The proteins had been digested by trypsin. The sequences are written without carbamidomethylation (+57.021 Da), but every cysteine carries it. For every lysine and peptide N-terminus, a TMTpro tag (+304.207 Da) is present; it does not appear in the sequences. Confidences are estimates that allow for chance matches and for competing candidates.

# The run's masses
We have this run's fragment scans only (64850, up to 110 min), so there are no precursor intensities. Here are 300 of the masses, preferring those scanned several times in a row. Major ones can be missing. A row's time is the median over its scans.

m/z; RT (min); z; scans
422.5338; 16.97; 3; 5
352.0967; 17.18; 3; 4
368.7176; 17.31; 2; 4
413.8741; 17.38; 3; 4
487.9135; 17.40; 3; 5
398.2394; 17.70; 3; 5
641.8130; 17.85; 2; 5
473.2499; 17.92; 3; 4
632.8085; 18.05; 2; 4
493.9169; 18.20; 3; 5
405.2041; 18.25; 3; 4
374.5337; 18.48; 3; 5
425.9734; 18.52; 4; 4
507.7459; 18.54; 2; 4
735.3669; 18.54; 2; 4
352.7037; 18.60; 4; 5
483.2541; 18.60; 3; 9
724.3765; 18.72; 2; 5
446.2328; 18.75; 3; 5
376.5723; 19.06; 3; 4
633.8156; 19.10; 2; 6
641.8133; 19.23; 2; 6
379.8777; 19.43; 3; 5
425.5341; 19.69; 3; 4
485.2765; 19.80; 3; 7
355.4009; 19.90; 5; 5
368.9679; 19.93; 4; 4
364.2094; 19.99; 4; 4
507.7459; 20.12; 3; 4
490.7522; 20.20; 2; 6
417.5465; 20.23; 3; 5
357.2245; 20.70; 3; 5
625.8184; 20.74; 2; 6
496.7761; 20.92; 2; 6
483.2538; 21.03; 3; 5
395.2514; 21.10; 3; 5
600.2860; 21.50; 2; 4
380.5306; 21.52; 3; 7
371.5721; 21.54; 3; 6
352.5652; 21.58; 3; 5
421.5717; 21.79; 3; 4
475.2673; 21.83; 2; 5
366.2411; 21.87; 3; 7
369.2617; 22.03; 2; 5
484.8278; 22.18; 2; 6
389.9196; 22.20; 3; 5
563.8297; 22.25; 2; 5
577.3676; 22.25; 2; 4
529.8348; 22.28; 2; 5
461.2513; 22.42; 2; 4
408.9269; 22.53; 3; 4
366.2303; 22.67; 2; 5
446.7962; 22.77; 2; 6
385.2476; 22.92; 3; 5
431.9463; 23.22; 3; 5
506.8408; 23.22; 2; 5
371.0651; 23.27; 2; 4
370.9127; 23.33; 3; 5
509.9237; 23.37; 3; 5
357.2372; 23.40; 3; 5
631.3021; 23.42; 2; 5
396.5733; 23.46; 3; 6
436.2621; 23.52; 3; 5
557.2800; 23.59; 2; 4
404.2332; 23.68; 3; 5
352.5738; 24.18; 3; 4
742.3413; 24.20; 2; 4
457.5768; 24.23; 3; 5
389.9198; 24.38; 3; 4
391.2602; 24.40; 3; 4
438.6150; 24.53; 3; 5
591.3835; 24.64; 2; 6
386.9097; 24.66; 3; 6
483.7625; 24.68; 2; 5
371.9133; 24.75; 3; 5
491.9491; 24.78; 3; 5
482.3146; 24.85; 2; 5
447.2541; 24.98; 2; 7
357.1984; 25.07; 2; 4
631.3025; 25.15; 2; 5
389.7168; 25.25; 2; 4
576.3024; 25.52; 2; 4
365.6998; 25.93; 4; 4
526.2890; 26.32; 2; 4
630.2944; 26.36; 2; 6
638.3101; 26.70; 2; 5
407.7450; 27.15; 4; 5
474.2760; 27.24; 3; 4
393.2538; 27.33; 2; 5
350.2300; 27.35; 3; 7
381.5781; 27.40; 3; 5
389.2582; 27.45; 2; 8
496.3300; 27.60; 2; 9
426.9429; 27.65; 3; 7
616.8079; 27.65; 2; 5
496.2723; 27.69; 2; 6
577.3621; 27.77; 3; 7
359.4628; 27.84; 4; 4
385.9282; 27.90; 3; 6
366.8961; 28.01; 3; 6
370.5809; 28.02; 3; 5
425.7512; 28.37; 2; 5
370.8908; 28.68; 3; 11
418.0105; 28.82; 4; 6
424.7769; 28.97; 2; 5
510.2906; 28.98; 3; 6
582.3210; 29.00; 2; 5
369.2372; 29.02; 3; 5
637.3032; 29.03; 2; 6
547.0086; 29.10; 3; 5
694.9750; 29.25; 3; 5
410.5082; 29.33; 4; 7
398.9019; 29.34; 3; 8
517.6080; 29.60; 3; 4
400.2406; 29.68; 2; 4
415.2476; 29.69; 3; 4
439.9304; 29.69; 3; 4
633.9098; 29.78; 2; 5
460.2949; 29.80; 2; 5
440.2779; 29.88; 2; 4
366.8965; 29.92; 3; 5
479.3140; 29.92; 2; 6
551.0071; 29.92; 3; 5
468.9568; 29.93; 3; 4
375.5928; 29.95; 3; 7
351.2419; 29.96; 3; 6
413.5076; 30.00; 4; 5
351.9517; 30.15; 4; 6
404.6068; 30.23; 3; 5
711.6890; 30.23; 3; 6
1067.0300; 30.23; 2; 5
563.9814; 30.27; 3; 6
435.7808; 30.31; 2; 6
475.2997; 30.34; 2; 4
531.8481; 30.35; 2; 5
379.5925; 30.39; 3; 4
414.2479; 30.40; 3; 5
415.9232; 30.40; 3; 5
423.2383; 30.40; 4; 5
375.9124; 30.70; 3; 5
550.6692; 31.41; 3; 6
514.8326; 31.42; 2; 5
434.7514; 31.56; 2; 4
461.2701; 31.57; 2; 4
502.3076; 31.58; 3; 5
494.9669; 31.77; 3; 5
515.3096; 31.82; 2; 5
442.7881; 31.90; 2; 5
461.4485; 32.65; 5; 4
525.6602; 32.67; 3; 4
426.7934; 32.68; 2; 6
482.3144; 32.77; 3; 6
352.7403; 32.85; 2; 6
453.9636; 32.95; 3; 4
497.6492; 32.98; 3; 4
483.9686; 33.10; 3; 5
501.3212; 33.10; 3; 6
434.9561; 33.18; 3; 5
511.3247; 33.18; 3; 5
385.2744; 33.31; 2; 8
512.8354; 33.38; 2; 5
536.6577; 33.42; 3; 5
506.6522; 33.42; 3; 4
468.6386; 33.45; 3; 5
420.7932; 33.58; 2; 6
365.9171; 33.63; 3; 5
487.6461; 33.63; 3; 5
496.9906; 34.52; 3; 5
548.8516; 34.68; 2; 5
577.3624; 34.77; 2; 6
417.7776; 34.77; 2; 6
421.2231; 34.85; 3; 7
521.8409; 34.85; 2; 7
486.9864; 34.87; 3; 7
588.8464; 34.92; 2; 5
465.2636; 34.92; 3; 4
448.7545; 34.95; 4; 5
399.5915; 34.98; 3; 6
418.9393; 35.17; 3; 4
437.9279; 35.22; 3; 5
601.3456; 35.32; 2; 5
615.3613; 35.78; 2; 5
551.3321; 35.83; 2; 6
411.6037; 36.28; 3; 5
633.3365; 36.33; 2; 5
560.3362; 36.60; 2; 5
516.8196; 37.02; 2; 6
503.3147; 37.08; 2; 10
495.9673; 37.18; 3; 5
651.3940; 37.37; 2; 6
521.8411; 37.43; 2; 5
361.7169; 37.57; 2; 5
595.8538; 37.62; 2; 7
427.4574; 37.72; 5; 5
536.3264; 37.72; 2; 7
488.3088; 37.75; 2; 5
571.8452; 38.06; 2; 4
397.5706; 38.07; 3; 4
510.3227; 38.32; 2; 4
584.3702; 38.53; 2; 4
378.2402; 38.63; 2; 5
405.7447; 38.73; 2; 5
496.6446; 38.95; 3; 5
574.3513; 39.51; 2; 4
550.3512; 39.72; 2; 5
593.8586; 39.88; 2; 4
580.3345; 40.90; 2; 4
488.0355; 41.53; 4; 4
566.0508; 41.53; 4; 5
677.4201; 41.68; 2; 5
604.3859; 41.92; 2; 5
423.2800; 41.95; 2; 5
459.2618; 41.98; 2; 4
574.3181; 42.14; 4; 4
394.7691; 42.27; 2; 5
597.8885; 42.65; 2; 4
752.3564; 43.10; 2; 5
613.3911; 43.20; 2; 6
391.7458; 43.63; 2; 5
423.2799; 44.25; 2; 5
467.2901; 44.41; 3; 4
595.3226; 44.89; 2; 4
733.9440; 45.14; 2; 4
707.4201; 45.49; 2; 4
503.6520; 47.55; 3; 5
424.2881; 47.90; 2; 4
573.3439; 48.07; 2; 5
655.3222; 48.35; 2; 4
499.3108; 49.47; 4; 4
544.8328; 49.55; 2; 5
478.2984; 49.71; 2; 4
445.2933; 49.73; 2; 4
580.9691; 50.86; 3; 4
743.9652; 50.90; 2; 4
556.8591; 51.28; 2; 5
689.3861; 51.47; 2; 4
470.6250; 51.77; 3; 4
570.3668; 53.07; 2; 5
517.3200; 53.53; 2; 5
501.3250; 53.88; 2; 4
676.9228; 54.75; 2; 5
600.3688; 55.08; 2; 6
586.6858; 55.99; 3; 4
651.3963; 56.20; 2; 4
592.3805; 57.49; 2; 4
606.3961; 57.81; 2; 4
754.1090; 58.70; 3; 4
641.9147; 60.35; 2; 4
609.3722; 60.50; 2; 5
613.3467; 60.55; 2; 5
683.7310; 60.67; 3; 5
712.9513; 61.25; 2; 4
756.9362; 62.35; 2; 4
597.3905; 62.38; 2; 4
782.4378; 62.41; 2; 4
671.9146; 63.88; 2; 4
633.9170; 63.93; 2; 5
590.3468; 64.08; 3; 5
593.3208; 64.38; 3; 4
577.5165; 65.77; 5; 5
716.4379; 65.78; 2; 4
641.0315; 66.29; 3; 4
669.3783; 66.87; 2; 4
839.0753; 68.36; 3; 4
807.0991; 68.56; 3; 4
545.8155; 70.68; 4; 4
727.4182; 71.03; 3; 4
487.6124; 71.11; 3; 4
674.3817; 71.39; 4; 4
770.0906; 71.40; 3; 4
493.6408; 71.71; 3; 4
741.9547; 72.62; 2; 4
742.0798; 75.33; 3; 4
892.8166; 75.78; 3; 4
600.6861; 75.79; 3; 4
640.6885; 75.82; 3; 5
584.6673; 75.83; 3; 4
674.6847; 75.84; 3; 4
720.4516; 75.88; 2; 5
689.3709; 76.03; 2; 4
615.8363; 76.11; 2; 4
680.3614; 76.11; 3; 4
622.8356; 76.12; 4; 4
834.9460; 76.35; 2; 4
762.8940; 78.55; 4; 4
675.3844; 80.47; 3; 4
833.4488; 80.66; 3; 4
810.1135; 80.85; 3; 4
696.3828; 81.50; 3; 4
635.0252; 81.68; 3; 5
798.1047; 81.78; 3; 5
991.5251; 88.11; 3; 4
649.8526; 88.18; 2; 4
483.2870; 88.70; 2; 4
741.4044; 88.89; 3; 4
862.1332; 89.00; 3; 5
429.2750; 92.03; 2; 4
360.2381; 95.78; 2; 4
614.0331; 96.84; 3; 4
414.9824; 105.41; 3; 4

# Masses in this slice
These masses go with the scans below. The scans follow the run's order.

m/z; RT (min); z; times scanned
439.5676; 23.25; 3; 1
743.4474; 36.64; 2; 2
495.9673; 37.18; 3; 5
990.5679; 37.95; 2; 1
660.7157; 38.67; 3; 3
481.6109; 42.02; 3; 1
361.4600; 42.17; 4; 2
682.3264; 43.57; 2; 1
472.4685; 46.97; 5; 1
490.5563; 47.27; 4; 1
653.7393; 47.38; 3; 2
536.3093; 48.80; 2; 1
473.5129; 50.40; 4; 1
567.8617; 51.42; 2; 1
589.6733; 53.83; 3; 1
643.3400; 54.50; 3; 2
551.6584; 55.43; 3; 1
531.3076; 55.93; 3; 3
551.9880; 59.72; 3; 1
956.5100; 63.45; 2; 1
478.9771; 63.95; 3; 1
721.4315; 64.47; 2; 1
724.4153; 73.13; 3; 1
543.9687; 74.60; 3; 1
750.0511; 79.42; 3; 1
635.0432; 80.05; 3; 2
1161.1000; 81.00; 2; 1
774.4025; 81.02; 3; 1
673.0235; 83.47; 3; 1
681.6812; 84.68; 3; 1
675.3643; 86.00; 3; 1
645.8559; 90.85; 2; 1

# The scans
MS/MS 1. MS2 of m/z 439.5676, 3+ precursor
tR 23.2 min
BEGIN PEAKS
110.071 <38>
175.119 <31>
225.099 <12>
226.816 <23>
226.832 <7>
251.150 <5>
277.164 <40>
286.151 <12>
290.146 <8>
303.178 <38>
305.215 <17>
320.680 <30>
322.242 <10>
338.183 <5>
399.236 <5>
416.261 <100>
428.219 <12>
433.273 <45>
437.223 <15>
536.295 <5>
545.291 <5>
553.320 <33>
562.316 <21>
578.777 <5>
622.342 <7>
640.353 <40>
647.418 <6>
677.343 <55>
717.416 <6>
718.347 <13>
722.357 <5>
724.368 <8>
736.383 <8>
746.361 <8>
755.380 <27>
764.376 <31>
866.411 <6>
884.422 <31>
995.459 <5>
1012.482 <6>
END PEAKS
Matched peaks:
mz,ion
175.119,y1
303.178,y2
416.261,y3
553.320,y4
277.164,y4^2+
640.353,y5
320.680,y5^2+
755.380,y6
884.422,y7
433.273,b1
562.316,b2
677.343,b3
764.376,b4
286.151,y2-NH3
399.236,y3-NH3
536.295,y4-NH3
622.342,y5-H2O
866.411,y7-H2O
545.291,b2-NH3
746.361,b4-H2O
736.383,a4
225.099,internal-SH
251.150,internal-HL
338.183,internal-SHL
110.071,H immonium
305.215,intact tag
Sequences that fit: {"QEDSHLQR": 0.99}

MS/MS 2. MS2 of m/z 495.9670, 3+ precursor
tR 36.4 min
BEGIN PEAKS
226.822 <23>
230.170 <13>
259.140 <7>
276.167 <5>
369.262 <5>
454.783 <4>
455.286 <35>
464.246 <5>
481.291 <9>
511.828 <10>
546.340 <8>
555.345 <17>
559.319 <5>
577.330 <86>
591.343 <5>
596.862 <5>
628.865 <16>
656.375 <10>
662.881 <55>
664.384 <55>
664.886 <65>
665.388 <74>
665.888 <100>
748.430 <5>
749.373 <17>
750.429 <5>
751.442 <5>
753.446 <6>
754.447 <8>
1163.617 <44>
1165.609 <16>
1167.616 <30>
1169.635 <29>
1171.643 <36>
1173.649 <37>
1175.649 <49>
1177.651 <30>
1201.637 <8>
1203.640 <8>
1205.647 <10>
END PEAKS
Matched peaks:
mz,ion
276.167,y2
464.246,y4
577.330,y5
749.373,y7
369.262,b1^2+
455.286,b3^2+
511.828,b4^2+
555.345,b5^2+
259.140,y2-NH3
559.319,y5-H2O
546.340,b5-H2O^2+
596.862,b6-H2O^2+
Sequences that fit: {"KGDLSTTR": 0.99}

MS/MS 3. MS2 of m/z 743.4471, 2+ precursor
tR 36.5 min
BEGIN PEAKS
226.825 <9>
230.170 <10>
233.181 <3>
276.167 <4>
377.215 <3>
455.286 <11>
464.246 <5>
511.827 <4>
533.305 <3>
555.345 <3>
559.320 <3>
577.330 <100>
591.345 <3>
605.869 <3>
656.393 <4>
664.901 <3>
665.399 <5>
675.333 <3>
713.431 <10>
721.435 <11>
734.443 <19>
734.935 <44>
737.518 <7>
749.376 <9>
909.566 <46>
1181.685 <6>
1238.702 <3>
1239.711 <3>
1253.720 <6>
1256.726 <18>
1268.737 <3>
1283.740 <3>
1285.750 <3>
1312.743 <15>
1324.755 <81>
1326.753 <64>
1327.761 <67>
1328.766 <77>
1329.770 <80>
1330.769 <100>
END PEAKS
Same neutral mass as scan 2, at another charge and at about the same time. The peaks in common include scan 2's b4^2+, b5^2+, y2, y4, y5 and y7.
Matched peaks:
mz,ion
276.167,y2
377.215,y3
464.246,y4
577.330,y5
749.376,y7
737.518,b1
909.566,b3
511.827,b4^2+
555.345,b5^2+
605.869,b6^2+
656.393,b7^2+
559.320,y5-H2O
675.333,y6-NH3
734.443,precursor-H2O^2+
734.935,precursor-NH3^2+
Sequences that fit: {"KGDLSTTR": 0.99}

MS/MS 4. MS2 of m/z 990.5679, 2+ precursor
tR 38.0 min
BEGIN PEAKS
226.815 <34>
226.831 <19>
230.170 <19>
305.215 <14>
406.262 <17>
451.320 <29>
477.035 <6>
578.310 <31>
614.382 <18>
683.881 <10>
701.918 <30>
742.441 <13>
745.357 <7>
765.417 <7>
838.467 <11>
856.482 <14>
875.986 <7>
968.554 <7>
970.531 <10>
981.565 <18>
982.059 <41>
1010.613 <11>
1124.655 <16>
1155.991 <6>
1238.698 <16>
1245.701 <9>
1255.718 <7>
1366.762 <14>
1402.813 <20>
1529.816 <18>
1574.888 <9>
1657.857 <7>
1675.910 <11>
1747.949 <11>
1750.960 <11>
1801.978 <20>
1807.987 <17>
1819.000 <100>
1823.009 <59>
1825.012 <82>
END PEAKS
Matched peaks:
mz,ion
451.320,y1
614.382,y2
742.441,y3
856.482,y4
970.531,y5
701.918,y6^2+
1574.888,y8
406.262,b1
578.310,b3
1010.613,b4
1124.655,b5
1238.698,b6
1366.762,b7
683.881,b7^2+
1529.816,b8
765.417,b8^2+
981.565,precursor-H2O^2+
982.059,precursor-NH3^2+
305.215,intact tag
Sequences that fit: {"TGDKNNQYK": 0.99}

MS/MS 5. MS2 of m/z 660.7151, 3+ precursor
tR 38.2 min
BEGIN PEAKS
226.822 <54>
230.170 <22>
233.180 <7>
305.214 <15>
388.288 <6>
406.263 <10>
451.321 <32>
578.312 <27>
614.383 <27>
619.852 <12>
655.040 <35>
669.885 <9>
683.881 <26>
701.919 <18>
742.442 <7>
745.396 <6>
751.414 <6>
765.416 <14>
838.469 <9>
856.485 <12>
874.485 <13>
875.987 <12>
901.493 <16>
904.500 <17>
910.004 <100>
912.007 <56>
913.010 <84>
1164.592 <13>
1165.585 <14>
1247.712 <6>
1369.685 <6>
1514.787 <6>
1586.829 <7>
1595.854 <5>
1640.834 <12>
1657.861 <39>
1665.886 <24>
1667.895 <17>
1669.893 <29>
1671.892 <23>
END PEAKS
The same neutral mass as scan 4, at another charge and at about the same time. Recurring here: that scan's b3, b7^2+, b8^2+, y1, y2, y3, y4 and y6^2+.
Matched peaks:
mz,ion
451.321,y1
614.383,y2
742.442,y3
856.485,y4
701.919,y6^2+
406.263,b1
578.312,b3
619.852,b6^2+
683.881,b7^2+
765.416,b8^2+
838.469,y4-H2O
655.040,precursor-NH3^3+
305.214,intact tag
Sequences that fit: {"TGDKNNQYK": 0.99}

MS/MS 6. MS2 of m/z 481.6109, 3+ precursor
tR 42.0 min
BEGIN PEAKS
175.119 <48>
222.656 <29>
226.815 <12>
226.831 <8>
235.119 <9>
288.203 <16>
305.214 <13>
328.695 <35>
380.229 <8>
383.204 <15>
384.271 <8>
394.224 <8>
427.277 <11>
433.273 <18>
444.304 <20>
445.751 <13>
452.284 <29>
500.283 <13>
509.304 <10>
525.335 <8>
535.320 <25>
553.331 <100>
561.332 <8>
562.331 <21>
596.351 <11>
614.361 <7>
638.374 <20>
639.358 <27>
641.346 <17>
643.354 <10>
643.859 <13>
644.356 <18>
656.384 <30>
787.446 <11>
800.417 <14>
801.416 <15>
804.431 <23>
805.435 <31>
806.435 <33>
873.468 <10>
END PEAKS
Matched peaks:
mz,ion
175.119,y1
444.304,y3
222.656,y3^2+
656.384,y5
328.695,y5^2+
445.751,y7^2+
452.284,b1
553.331,b2
787.446,b4
394.224,b4^2+
427.277,y3-NH3
638.374,y5-H2O
639.358,y5-NH3
873.468,y7-NH3
535.320,b2-H2O
525.335,a2
235.119,internal-PH
305.214,intact tag
Sequences that fit: {"FTPHPDLRR": 0.99}

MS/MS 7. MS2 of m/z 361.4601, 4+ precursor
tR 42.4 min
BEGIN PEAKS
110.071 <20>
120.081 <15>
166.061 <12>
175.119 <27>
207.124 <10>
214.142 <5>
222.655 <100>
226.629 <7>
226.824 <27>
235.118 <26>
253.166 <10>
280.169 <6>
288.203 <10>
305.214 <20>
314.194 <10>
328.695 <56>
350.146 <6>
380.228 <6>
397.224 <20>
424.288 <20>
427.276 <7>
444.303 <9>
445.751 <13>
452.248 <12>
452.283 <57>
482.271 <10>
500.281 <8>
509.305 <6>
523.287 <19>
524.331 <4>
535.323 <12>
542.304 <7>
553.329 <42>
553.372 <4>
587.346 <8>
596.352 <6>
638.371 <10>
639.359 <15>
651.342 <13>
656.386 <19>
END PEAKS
The same neutral mass as scan 6, at another charge and at about the same time. Recurring here: that scan's b1, b2, y1, y3, y3^2+, y5, y5^2+ and y7^2+.
Matched peaks:
mz,ion
175.119,y1
444.303,y3
222.655,y3^2+
280.169,y4^2+
656.386,y5
328.695,y5^2+
397.224,y6^2+
445.751,y7^2+
452.283,b1
553.329,b2
314.194,y2-NH3
427.276,y3-NH3
214.142,y3-NH3^2+
542.304,y4-NH3
638.371,y5-H2O
639.359,y5-NH3
535.323,b2-H2O
424.288,a1
207.124,internal-PH-CO
235.118,internal-PH
350.146,internal-HPD
482.271,internal-PDLR
110.071,H immonium
120.081,F immonium
305.214,intact tag
Sequences that fit: {"FTPHPDLRR": 0.99}

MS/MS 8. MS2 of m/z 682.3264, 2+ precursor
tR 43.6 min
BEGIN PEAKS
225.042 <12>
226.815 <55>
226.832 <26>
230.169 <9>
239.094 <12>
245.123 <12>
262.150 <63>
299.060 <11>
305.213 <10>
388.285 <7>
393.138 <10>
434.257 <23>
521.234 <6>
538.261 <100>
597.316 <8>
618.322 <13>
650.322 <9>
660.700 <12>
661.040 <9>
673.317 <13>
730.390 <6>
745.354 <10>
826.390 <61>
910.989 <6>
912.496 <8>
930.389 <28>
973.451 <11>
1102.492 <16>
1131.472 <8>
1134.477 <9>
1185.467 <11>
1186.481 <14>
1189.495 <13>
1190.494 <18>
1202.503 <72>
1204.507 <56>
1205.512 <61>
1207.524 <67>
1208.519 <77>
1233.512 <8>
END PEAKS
Matched peaks:
mz,ion
262.150,y2
538.261,y4
930.389,y7
434.257,b1
597.316,b2
826.390,b4
973.451,b5
1102.492,b6
245.123,y2-NH3
521.234,y4-NH3
673.317,precursor-H2O^2+
393.138,internal-YND
305.213,intact tag
Sequences that fit: {"EYNDFESR": 0.99}

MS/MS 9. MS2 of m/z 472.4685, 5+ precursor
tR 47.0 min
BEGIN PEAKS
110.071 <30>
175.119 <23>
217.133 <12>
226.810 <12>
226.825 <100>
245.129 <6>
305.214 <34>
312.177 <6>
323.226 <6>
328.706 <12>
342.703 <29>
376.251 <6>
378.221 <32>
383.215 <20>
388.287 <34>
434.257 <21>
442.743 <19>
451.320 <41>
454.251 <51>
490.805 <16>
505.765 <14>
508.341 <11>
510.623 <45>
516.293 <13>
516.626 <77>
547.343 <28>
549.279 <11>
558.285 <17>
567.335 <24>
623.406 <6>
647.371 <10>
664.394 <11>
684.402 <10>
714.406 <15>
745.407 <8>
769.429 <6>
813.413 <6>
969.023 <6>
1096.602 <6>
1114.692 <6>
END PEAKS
Matched peaks:
mz,ion
175.119,y1
312.177,y2
383.215,y3
454.251,y4
567.335,y5
714.406,y6
434.257,b1
547.343,b2
684.402,b3
342.703,b3^2+
378.221,b4^2+
442.743,b5^2+
558.285,b8^2+
516.626,b9^3+
505.765,b7-H2O^2+
549.279,b8-H2O^2+
217.133,internal-PF-CO
245.129,internal-PF
664.394,internal-SGSK
110.071,H immonium
305.214,intact tag
Sequences that fit: {"EIHAESGSKPFIAAHR": 0.99}

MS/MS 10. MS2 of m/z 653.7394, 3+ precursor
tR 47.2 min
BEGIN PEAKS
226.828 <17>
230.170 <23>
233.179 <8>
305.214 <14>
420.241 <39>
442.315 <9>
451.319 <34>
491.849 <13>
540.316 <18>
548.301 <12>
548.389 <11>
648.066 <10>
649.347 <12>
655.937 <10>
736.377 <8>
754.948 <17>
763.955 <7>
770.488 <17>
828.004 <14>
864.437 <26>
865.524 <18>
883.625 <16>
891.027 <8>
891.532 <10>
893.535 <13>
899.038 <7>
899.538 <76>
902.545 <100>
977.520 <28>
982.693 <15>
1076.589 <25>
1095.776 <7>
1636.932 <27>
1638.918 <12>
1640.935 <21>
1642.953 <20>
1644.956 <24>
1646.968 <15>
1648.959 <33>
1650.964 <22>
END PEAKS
Matched peaks:
mz,ion
451.319,y1
883.625,y2
442.315,y2^2+
982.693,y3
491.849,y3^2+
1095.776,y4
548.389,y4^2+
655.937,y6^2+
770.488,y8^2+
420.241,b1
548.301,b2
649.347,b3
736.377,b4
864.437,b5
977.520,b6
1076.589,b7
754.948,b8^2+
648.066,precursor-NH3^3+
305.214,intact tag
Sequences that fit: {"DQTSQIVKK": 0.99}

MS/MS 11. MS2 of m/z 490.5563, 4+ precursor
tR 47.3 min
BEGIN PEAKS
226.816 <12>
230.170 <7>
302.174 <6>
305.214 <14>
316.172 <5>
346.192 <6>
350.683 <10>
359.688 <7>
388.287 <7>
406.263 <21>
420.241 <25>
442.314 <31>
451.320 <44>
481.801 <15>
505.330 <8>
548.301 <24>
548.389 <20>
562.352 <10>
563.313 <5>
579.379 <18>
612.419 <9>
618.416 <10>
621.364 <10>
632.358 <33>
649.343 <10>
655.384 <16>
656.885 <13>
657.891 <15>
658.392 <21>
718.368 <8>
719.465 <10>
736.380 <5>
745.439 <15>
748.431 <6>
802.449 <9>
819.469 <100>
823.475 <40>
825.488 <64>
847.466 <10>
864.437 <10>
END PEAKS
The same neutral mass as scan 10, in a different charge state and at about the same time. Shared peaks include scan 10's b1, b2, b3, b4, b5, y1, y2^2+ and y4^2+.
Matched peaks:
mz,ion
451.320,y1
442.314,y2^2+
548.389,y4^2+
612.419,y5^2+
420.241,b1
548.301,b2
649.343,b3
736.380,b4
864.437,b5
718.368,b4-H2O
305.214,intact tag
Sequences that fit: {"DQTSQIVKK": 0.99}

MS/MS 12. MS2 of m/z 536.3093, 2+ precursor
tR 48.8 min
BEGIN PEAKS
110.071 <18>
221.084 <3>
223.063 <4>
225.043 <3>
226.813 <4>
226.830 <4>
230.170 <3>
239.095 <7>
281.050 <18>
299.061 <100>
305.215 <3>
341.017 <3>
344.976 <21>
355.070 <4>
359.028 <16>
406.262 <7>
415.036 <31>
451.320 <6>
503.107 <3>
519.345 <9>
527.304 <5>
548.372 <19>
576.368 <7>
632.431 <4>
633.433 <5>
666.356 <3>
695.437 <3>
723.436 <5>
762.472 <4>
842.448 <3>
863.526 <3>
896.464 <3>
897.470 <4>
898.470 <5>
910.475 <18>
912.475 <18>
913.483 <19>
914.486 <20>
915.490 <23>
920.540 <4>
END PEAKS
Matched peaks:
mz,ion
666.356,y6
406.262,b1
519.345,b2
576.368,b3
723.436,b4
548.372,a3
695.437,a4
527.304,precursor-H2O^2+
305.215,intact tag
Sequences that fit: {"TIGFSSR": 0.90}

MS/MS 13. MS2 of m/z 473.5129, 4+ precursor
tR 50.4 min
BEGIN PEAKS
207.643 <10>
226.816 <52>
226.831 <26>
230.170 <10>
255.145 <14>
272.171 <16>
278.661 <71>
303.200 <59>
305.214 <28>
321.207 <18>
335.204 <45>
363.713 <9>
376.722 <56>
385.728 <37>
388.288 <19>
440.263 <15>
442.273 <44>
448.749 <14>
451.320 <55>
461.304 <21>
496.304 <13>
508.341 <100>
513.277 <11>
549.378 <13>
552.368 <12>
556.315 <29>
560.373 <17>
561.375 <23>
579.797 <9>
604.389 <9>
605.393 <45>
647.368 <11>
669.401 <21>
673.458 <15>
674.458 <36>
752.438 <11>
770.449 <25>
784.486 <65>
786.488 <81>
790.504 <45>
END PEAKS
Matched peaks:
mz,ion
451.320,y1
508.341,y2
605.393,y3
303.200,y3^2+
442.273,b1
556.315,b2
278.661,b2^2+
669.401,b3
335.204,b3^2+
770.449,b4
385.728,b4^2+
579.797,b7^2+
752.438,b4-H2O
376.722,b4-H2O^2+
513.277,b6-H2O^2+
305.214,intact tag
Sequences that fit: {"HNLTWSDQPGK": 0.99}

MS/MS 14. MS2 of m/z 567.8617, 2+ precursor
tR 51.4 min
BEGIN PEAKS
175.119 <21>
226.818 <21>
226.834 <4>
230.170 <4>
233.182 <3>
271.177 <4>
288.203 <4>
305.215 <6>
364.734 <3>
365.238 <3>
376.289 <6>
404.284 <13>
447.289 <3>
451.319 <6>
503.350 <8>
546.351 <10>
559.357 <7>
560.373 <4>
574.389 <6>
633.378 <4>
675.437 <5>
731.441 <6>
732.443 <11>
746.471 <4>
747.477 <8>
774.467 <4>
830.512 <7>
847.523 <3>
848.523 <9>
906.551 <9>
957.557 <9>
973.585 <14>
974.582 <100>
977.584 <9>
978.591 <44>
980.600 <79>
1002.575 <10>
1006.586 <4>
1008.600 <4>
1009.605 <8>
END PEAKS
Matched peaks:
mz,ion
175.119,y1
288.203,y2
731.441,y7
404.284,b1
503.350,b2
574.389,b3
675.437,b4
746.471,b5
847.523,b6
271.177,y2-NH3
376.289,a1
305.215,intact tag
Sequences that fit: {"VVATATLR": 0.99}

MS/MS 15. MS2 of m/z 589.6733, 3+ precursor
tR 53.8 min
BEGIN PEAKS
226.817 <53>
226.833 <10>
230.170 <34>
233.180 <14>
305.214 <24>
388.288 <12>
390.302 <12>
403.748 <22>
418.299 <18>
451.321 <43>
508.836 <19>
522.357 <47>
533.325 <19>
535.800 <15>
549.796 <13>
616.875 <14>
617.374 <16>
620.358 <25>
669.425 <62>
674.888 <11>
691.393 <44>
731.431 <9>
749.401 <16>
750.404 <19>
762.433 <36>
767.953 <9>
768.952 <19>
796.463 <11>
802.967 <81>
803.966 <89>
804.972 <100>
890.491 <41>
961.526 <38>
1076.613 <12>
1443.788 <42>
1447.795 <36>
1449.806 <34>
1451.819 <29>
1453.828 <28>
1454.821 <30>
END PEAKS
Matched peaks:
mz,ion
451.321,y1
522.357,y2
669.425,y3
403.748,y4^2+
1076.613,y7
418.299,b1
620.358,b3
691.393,b4
762.433,b5
890.491,b6
961.526,b7
549.796,b8^2+
390.302,a1
305.214,intact tag
Sequences that fit: {"ISDAAQAHFAK": 0.98}

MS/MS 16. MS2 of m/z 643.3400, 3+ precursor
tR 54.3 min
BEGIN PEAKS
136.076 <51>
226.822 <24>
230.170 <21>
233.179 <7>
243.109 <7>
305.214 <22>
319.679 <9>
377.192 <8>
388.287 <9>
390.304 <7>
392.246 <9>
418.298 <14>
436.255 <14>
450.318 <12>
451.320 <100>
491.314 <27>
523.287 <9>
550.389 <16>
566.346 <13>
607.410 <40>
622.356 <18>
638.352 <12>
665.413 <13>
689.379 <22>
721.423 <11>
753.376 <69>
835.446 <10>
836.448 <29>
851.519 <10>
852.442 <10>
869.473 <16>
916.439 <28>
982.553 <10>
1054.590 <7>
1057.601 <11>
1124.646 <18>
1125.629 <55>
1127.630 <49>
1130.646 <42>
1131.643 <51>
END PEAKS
Matched peaks:
mz,ion
451.320,y1
550.389,y2
607.410,y3
392.246,b1
491.314,b2
638.352,b3
753.376,b4
916.439,b5
689.379,b4-CH4SO
852.442,b5-CH4SO
136.076,Y immonium
305.214,intact tag
Sequences that fit: {"SVM[Oxidation]DYYNQGVK": 0.99}

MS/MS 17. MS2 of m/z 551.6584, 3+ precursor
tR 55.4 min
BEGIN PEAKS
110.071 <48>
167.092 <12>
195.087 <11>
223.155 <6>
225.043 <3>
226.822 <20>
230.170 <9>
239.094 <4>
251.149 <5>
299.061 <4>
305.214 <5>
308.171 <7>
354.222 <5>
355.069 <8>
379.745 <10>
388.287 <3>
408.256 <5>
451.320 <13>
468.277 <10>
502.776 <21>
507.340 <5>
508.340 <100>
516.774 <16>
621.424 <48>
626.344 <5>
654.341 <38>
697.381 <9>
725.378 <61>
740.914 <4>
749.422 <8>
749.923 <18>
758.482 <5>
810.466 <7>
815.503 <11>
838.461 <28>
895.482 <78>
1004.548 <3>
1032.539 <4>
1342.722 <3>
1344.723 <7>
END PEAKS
Matched peaks:
mz,ion
451.320,y1
621.424,y3
758.482,y4
379.745,y4^2+
725.378,b3
895.482,b5
1032.539,b6
516.774,b6^2+
697.381,a3
1004.548,a6
167.092,internal-HG-CO
195.087,internal-HG
308.171,internal-VAH
110.071,H immonium
305.214,intact tag
Sequences that fit: {"EQYVAHGLK": 0.75, "EQYVAHLGK": 0.20}
These differ by one swap of neighbours.

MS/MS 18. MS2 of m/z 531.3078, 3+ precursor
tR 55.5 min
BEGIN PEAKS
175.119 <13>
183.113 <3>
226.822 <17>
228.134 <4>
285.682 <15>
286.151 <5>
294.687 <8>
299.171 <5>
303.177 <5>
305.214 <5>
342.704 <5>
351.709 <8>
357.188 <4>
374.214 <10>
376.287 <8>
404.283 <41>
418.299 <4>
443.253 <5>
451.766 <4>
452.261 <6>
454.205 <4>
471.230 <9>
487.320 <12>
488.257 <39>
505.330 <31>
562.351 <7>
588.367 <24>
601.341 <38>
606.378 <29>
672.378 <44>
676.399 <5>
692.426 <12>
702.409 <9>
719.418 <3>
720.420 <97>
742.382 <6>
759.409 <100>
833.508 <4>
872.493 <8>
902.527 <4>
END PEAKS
Matched peaks:
mz,ion
175.119,y1
303.177,y2
374.214,y3
488.257,y4
601.341,y5
672.378,y6
759.409,y7
872.493,y8
404.283,b1
505.330,b2
606.378,b3
720.420,b4
833.508,b5
286.151,y2-NH3
357.188,y3-NH3
471.230,y4-NH3
742.382,y7-NH3
487.320,b2-H2O
588.367,b3-H2O
702.409,b4-H2O
902.527,b6-H2O
376.287,a1
692.426,a4
228.134,internal-NI
299.171,internal-ALN
305.214,intact tag
Sequences that fit: {"VTTNISALNAQR": 0.50, "VTTNISAINAQR": 0.50}
These differ only by I and L, which have the same mass.

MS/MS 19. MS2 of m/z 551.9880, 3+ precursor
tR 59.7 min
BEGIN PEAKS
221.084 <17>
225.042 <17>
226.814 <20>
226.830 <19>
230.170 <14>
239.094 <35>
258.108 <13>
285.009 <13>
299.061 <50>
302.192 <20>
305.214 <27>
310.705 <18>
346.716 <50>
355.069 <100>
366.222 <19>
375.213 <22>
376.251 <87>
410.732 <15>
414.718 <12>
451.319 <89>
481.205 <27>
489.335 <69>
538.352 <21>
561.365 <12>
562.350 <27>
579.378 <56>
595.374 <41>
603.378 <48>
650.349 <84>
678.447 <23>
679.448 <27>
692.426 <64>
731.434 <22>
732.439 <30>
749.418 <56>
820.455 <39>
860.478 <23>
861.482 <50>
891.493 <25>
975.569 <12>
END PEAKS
Matched peaks:
mz,ion
451.319,y1
538.352,y2
595.374,y3
692.426,y4
346.716,y4^2+
650.349,b3
749.418,b4
820.455,b5
891.493,b6
305.214,intact tag
Sequences that fit: {"VMDVAAAPGSK": 0.99}

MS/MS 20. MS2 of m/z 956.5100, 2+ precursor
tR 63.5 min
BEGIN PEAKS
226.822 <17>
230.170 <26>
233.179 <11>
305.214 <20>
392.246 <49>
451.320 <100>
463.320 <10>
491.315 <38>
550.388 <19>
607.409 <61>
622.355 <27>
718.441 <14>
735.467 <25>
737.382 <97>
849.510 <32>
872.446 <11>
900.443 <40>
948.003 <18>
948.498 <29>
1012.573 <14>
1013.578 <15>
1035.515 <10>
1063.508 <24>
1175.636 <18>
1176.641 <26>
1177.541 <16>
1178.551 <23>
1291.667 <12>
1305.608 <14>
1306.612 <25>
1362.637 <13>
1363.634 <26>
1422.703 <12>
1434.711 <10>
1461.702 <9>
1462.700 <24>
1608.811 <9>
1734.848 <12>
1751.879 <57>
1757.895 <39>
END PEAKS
Against scan 16, the neutral mass is about 15.99 Da lighter. Shared peaks include that scan's b1, b2, y1, y2 and y3. Shifted by that mass: scan 16's b3 to 622.355, b4 to 737.382, b5 to 900.443.
Matched peaks:
mz,ion
451.320,y1
550.388,y2
607.409,y3
735.467,y4
849.510,y5
1012.573,y6
1175.636,y7
392.246,b1
491.315,b2
622.355,b3
737.382,b4
900.443,b5
1063.508,b6
1177.541,b7
1305.608,b8
1362.637,b9
1461.702,b10
718.441,y4-NH3
463.320,a2
872.446,a5
1035.515,a6
948.003,precursor-NH3^2+
305.214,intact tag
948.498,precursor-NH3^2+ 13C
1013.578,y6 13C
1176.641,y7 13C
Sequences that fit: {"SVMDYYNQGVK": 0.99}

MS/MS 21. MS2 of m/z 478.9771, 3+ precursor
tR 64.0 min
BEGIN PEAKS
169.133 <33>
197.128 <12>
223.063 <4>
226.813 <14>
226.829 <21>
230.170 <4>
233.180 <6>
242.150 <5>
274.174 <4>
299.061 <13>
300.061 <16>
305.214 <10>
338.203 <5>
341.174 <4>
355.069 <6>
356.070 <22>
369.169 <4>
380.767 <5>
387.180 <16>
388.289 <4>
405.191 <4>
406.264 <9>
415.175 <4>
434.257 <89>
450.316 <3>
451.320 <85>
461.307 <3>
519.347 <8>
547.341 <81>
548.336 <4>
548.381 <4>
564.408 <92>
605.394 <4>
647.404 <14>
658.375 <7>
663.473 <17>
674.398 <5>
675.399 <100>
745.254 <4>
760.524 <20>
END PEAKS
Matched peaks:
mz,ion
451.320,y1
564.408,y2
663.473,y3
760.524,y4
380.767,y4^2+
434.257,b1
547.341,b2
675.399,b3
658.375,b3-NH3
406.264,a1
519.347,a2
647.404,a3
169.133,internal-PV-CO
197.128,internal-PV
242.150,internal-LQ
305.214,intact tag
Sequences that fit: {"ELQPVLK": 0.99}

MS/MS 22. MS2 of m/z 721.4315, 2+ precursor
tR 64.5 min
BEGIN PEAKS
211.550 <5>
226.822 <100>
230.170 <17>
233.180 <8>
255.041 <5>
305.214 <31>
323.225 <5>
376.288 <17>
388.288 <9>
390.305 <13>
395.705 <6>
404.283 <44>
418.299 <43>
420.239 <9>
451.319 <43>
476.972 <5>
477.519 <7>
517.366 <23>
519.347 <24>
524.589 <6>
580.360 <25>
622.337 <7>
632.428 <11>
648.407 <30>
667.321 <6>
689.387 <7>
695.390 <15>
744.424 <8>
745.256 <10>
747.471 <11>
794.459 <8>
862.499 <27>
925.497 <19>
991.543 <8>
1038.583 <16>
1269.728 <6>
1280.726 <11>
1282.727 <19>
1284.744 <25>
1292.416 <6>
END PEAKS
Matched peaks:
mz,ion
451.319,y1
580.360,y2
695.390,y3
794.459,y4
925.497,y5
1038.583,y6
404.283,b1
517.366,b2
648.407,b3
747.471,b4
862.499,b5
991.543,b6
376.288,a1
305.214,intact tag
Sequences that fit: {"VIMVDEK": 0.99}

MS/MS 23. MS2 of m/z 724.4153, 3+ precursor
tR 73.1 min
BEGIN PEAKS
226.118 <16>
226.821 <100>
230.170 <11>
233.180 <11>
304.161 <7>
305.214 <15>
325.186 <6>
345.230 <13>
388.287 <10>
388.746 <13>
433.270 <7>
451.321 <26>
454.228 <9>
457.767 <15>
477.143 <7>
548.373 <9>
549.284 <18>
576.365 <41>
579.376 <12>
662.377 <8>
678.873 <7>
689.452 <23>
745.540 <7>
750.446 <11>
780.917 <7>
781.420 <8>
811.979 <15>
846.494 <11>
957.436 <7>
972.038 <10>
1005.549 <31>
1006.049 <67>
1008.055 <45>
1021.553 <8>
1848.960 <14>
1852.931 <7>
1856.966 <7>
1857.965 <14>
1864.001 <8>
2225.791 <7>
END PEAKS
Matched peaks:
mz,ion
451.321,y1
579.376,y3
811.979,y13^2+
549.284,b2
662.377,b3
846.494,b5
305.214,intact tag
Sequences that fit: {"EDLLASGRGELFGAK": 0.90}

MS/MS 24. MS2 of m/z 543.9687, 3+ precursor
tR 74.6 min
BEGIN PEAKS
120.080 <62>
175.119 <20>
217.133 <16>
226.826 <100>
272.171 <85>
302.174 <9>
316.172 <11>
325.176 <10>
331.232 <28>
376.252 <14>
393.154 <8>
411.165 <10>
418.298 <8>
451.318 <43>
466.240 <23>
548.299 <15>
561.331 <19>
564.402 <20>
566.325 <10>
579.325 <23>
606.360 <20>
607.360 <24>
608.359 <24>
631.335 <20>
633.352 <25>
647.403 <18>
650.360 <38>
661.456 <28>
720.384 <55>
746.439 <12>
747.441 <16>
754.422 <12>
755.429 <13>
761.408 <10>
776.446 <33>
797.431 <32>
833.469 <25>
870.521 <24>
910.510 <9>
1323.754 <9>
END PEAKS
Matched peaks:
mz,ion
175.119,y1
466.240,y3
579.325,y4
650.360,y5
797.431,y6
910.510,y7
548.299,b2
720.384,b4
833.469,b5
631.335,b3-H2O
120.080,F immonium
Sequences that fit: {"QDTALFALYQR": 0.99}

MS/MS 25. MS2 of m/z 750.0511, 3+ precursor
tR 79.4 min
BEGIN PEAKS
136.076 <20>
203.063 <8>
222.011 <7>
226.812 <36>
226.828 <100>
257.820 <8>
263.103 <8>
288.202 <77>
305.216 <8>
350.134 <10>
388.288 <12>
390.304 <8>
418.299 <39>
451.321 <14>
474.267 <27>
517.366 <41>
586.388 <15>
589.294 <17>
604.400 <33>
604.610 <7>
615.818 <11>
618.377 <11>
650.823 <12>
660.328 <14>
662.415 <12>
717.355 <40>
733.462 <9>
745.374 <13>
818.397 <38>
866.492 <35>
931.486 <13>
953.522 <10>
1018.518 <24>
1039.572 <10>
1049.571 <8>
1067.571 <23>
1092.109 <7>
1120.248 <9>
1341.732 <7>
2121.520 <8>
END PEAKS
Matched peaks:
mz,ion
288.202,y2
474.267,y4
589.294,y5
660.328,y6
717.355,y7
818.397,y8
931.486,y9
1018.518,y10
418.299,b1
517.366,b2
604.400,b3
866.492,b5
953.522,b6
1067.571,b7
586.388,b3-H2O
733.462,b4-H2O
1049.571,b7-H2O
390.304,a1
1039.572,a7
263.103,internal-FD
350.134,internal-SFD
136.076,Y immonium
305.216,intact tag
Sequences that fit: {"LVSFDSNYSLTGAN[Deamidated]ADIR": 0.99}

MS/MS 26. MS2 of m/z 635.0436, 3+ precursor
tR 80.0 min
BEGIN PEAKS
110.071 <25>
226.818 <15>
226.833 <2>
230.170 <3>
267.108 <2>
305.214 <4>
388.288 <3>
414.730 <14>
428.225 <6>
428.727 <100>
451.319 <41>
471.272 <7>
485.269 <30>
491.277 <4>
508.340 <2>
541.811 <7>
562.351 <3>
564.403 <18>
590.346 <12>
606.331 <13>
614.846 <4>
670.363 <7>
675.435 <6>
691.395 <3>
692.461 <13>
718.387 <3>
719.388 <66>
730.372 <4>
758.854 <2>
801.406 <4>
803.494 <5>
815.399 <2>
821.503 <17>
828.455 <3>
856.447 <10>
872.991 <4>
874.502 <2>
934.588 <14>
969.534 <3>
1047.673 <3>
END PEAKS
Matched peaks:
mz,ion
451.319,y1
564.403,y2
692.461,y3
821.503,y4
934.588,y5
1047.673,y6
491.277,b2
590.346,b3
719.388,b4
856.447,b5
428.727,b5^2+
969.534,b6
485.269,b6^2+
541.811,b7^2+
606.331,b8^2+
670.363,b9^2+
675.435,y3-NH3
803.494,y4-H2O
718.387,b10-NH3^2+
562.351,a3
691.395,a4
828.455,a5
267.108,internal-EH
110.071,H immonium
305.214,intact tag
Sequences that fit: {"EGVEHLLEQIK": 0.99}

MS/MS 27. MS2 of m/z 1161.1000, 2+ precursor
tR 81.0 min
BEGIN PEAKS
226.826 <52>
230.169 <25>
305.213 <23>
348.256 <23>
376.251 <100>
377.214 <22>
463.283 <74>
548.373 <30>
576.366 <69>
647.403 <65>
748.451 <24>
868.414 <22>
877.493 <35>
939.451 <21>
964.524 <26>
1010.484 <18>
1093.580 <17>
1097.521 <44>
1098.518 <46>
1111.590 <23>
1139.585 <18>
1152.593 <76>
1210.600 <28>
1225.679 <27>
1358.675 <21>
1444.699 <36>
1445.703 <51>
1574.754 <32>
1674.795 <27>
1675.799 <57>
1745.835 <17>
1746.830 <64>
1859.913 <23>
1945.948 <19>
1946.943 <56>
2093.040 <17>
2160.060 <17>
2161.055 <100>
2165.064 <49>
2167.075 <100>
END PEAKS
Matched peaks:
mz,ion
377.214,y3
868.414,y7
939.451,y8
1010.484,y9
1097.521,y10
1210.600,y11
1444.699,y13
1674.795,y15
1745.835,y16
1945.948,y18
376.251,b1
463.283,b2
576.366,b3
647.403,b4
748.451,b5
877.493,b6
964.524,b7
1111.590,b8
1093.580,b8-H2O
348.256,a1
548.373,a3
1152.593,precursor-NH3^2+
305.213,intact tag
1098.518,y10 13C
1445.703,y13 13C
Sequences that fit: {"ASLATESFISAASFQETTR": 0.99}

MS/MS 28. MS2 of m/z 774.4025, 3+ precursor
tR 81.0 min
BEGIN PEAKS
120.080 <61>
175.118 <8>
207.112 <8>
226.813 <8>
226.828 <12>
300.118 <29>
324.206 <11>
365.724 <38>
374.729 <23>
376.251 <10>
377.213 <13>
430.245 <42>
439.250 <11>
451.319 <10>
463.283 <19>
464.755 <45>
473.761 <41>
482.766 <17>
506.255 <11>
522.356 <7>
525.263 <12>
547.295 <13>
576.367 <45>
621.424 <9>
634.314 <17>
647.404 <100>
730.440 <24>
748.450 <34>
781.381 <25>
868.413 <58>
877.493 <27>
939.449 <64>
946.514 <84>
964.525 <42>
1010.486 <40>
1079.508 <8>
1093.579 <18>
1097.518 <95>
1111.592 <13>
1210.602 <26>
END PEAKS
The same neutral mass as scan 27, in a different charge state and at about the same time. Recurring here: that scan's b7, b8, y3, y7, y8, y9, y10 and y11.
Matched peaks:
mz,ion
175.118,y1
377.213,y3
506.255,y4
634.314,y5
781.381,y6
868.413,y7
939.449,y8
1010.486,y9
1097.518,y10
1210.602,y11
376.251,b1
463.283,b2
576.367,b3
647.404,b4
748.450,b5
877.493,b6
964.525,b7
1111.592,b8
1079.508,y10-H2O
730.440,b5-H2O
946.514,b7-H2O
1093.579,b8-H2O
120.080,F immonium
Sequences that fit: {"ASLATESFISAASFQETTR": 0.99}

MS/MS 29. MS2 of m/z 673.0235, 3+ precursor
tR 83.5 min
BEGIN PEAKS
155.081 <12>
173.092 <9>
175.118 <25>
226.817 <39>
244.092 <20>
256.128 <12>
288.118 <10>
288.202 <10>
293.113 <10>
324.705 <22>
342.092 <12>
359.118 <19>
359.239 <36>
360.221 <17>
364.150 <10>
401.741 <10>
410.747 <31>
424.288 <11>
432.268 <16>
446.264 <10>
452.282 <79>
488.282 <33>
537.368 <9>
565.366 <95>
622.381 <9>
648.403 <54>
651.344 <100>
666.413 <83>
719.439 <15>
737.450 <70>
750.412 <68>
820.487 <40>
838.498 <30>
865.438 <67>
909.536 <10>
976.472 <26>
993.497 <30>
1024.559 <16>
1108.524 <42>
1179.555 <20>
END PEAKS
Matched peaks:
mz,ion
175.118,y1
288.202,y2
359.239,y3
488.282,y4
651.344,y5
750.412,y6
865.438,y7
993.497,y8
1108.524,y9
1179.555,y10
452.282,b1
565.366,b2
666.413,b3
737.450,b4
838.498,b5
909.536,b6
1024.559,b7
976.472,y8-NH3
648.403,b3-H2O
719.439,b4-H2O
820.487,b5-H2O
424.288,a1
537.368,a2
155.081,internal-TA-H2O
173.092,internal-TA
244.092,internal-DQ
288.118,internal-TAD
293.113,internal-YE
359.118,internal-DQD
364.150,internal-YEA
Sequences that fit: {"FLTATADQDVYEALR": 0.99}

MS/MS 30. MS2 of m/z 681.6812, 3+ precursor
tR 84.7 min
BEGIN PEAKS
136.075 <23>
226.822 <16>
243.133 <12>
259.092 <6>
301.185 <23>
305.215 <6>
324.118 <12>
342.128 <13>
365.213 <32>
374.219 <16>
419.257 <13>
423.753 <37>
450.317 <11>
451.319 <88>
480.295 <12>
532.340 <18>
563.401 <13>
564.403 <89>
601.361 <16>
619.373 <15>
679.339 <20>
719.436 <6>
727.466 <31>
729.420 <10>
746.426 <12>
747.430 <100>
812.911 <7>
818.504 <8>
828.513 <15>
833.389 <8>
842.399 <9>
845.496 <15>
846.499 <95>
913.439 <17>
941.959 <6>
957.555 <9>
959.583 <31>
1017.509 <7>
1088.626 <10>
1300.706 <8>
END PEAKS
Matched peaks:
mz,ion
833.389,y7
1017.509,y9
679.339,b4
842.399,b5
913.439,b6
136.075,Y immonium
305.215,intact tag
Sequences that fit: {"AMGDYAIALNEWAASR": 0.90}

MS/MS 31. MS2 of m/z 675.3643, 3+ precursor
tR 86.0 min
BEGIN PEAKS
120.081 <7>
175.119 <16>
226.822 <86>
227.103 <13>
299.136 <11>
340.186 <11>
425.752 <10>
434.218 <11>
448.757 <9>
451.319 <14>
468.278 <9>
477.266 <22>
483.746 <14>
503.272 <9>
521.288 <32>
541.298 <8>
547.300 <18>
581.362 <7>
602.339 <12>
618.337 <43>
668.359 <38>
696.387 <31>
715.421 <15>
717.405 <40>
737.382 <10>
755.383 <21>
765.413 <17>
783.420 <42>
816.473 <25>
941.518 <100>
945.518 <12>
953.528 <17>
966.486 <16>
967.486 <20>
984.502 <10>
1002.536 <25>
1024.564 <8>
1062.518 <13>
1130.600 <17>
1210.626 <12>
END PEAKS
Matched peaks:
mz,ion
175.119,y1
503.272,y4
602.339,y5
715.421,y6
941.518,y8
521.288,b2
668.359,b3
755.383,b4
984.502,b6
737.382,b4-H2O
966.486,b6-H2O
340.186,internal-PEL
120.081,F immonium
Sequences that fit: {"SEFSQTVPELVAWAR": 0.99}

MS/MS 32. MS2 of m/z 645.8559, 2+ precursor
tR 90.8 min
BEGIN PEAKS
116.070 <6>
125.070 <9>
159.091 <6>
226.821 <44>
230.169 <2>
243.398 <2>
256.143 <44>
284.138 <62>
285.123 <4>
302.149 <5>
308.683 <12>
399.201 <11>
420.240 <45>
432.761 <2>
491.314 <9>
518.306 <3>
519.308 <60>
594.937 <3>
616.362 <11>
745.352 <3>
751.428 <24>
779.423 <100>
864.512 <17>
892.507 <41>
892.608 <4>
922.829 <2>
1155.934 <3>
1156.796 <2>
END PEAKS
Matched peaks:
mz,ion
116.070,y1
302.149,y2
399.201,y3
420.240,b1
519.308,b2
616.362,b3
779.423,b4
892.507,b5
284.138,y2-H2O
491.314,a2
751.428,a4
864.512,a5
159.091,W immonium
Sequences that fit: {"DVPYIPWP": 0.99}

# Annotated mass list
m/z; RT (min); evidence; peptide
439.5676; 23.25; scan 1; QEDSHLQR
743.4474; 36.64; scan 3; KGDLSTTR
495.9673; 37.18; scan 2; KGDLSTTR
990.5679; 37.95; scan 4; TGDKNNQYK
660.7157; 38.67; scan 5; TGDKNNQYK
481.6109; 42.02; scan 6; FTPHPDLRR
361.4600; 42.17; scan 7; FTPHPDLRR
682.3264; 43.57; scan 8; EYNDFESR
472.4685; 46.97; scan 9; EIHAESGSKPFIAAHR
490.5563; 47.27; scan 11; DQTSQIVKK
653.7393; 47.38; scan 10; DQTSQIVKK
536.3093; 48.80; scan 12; TIGFSSR
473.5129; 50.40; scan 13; HNLTWSDQPGK
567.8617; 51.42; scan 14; VVATATLR
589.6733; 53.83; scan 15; ISDAAQAHFAK
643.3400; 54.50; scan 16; SVM[Oxidation]DYYNQGVK
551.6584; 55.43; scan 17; EQYVAHGLK (uncertain)
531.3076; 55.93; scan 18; VTTNISALNAQR (I or L uncertain)
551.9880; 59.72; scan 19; VMDVAAAPGSK
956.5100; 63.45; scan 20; SVMDYYNQGVK
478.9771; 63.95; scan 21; ELQPVLK
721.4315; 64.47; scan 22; VIMVDEK
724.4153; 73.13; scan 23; EDLLASGRGELFGAK
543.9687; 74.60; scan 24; QDTALFALYQR
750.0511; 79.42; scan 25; LVSFDSNYSLTGAN[Deamidated]ADIR
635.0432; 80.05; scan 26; EGVEHLLEQIK
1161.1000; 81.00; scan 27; ASLATESFISAASFQETTR
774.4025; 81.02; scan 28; ASLATESFISAASFQETTR
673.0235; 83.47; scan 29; FLTATADQDVYEALR
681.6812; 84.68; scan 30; AMGDYAIALNEWAASR
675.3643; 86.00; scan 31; SEFSQTVPELVAWAR
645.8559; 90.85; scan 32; DVPYIPWP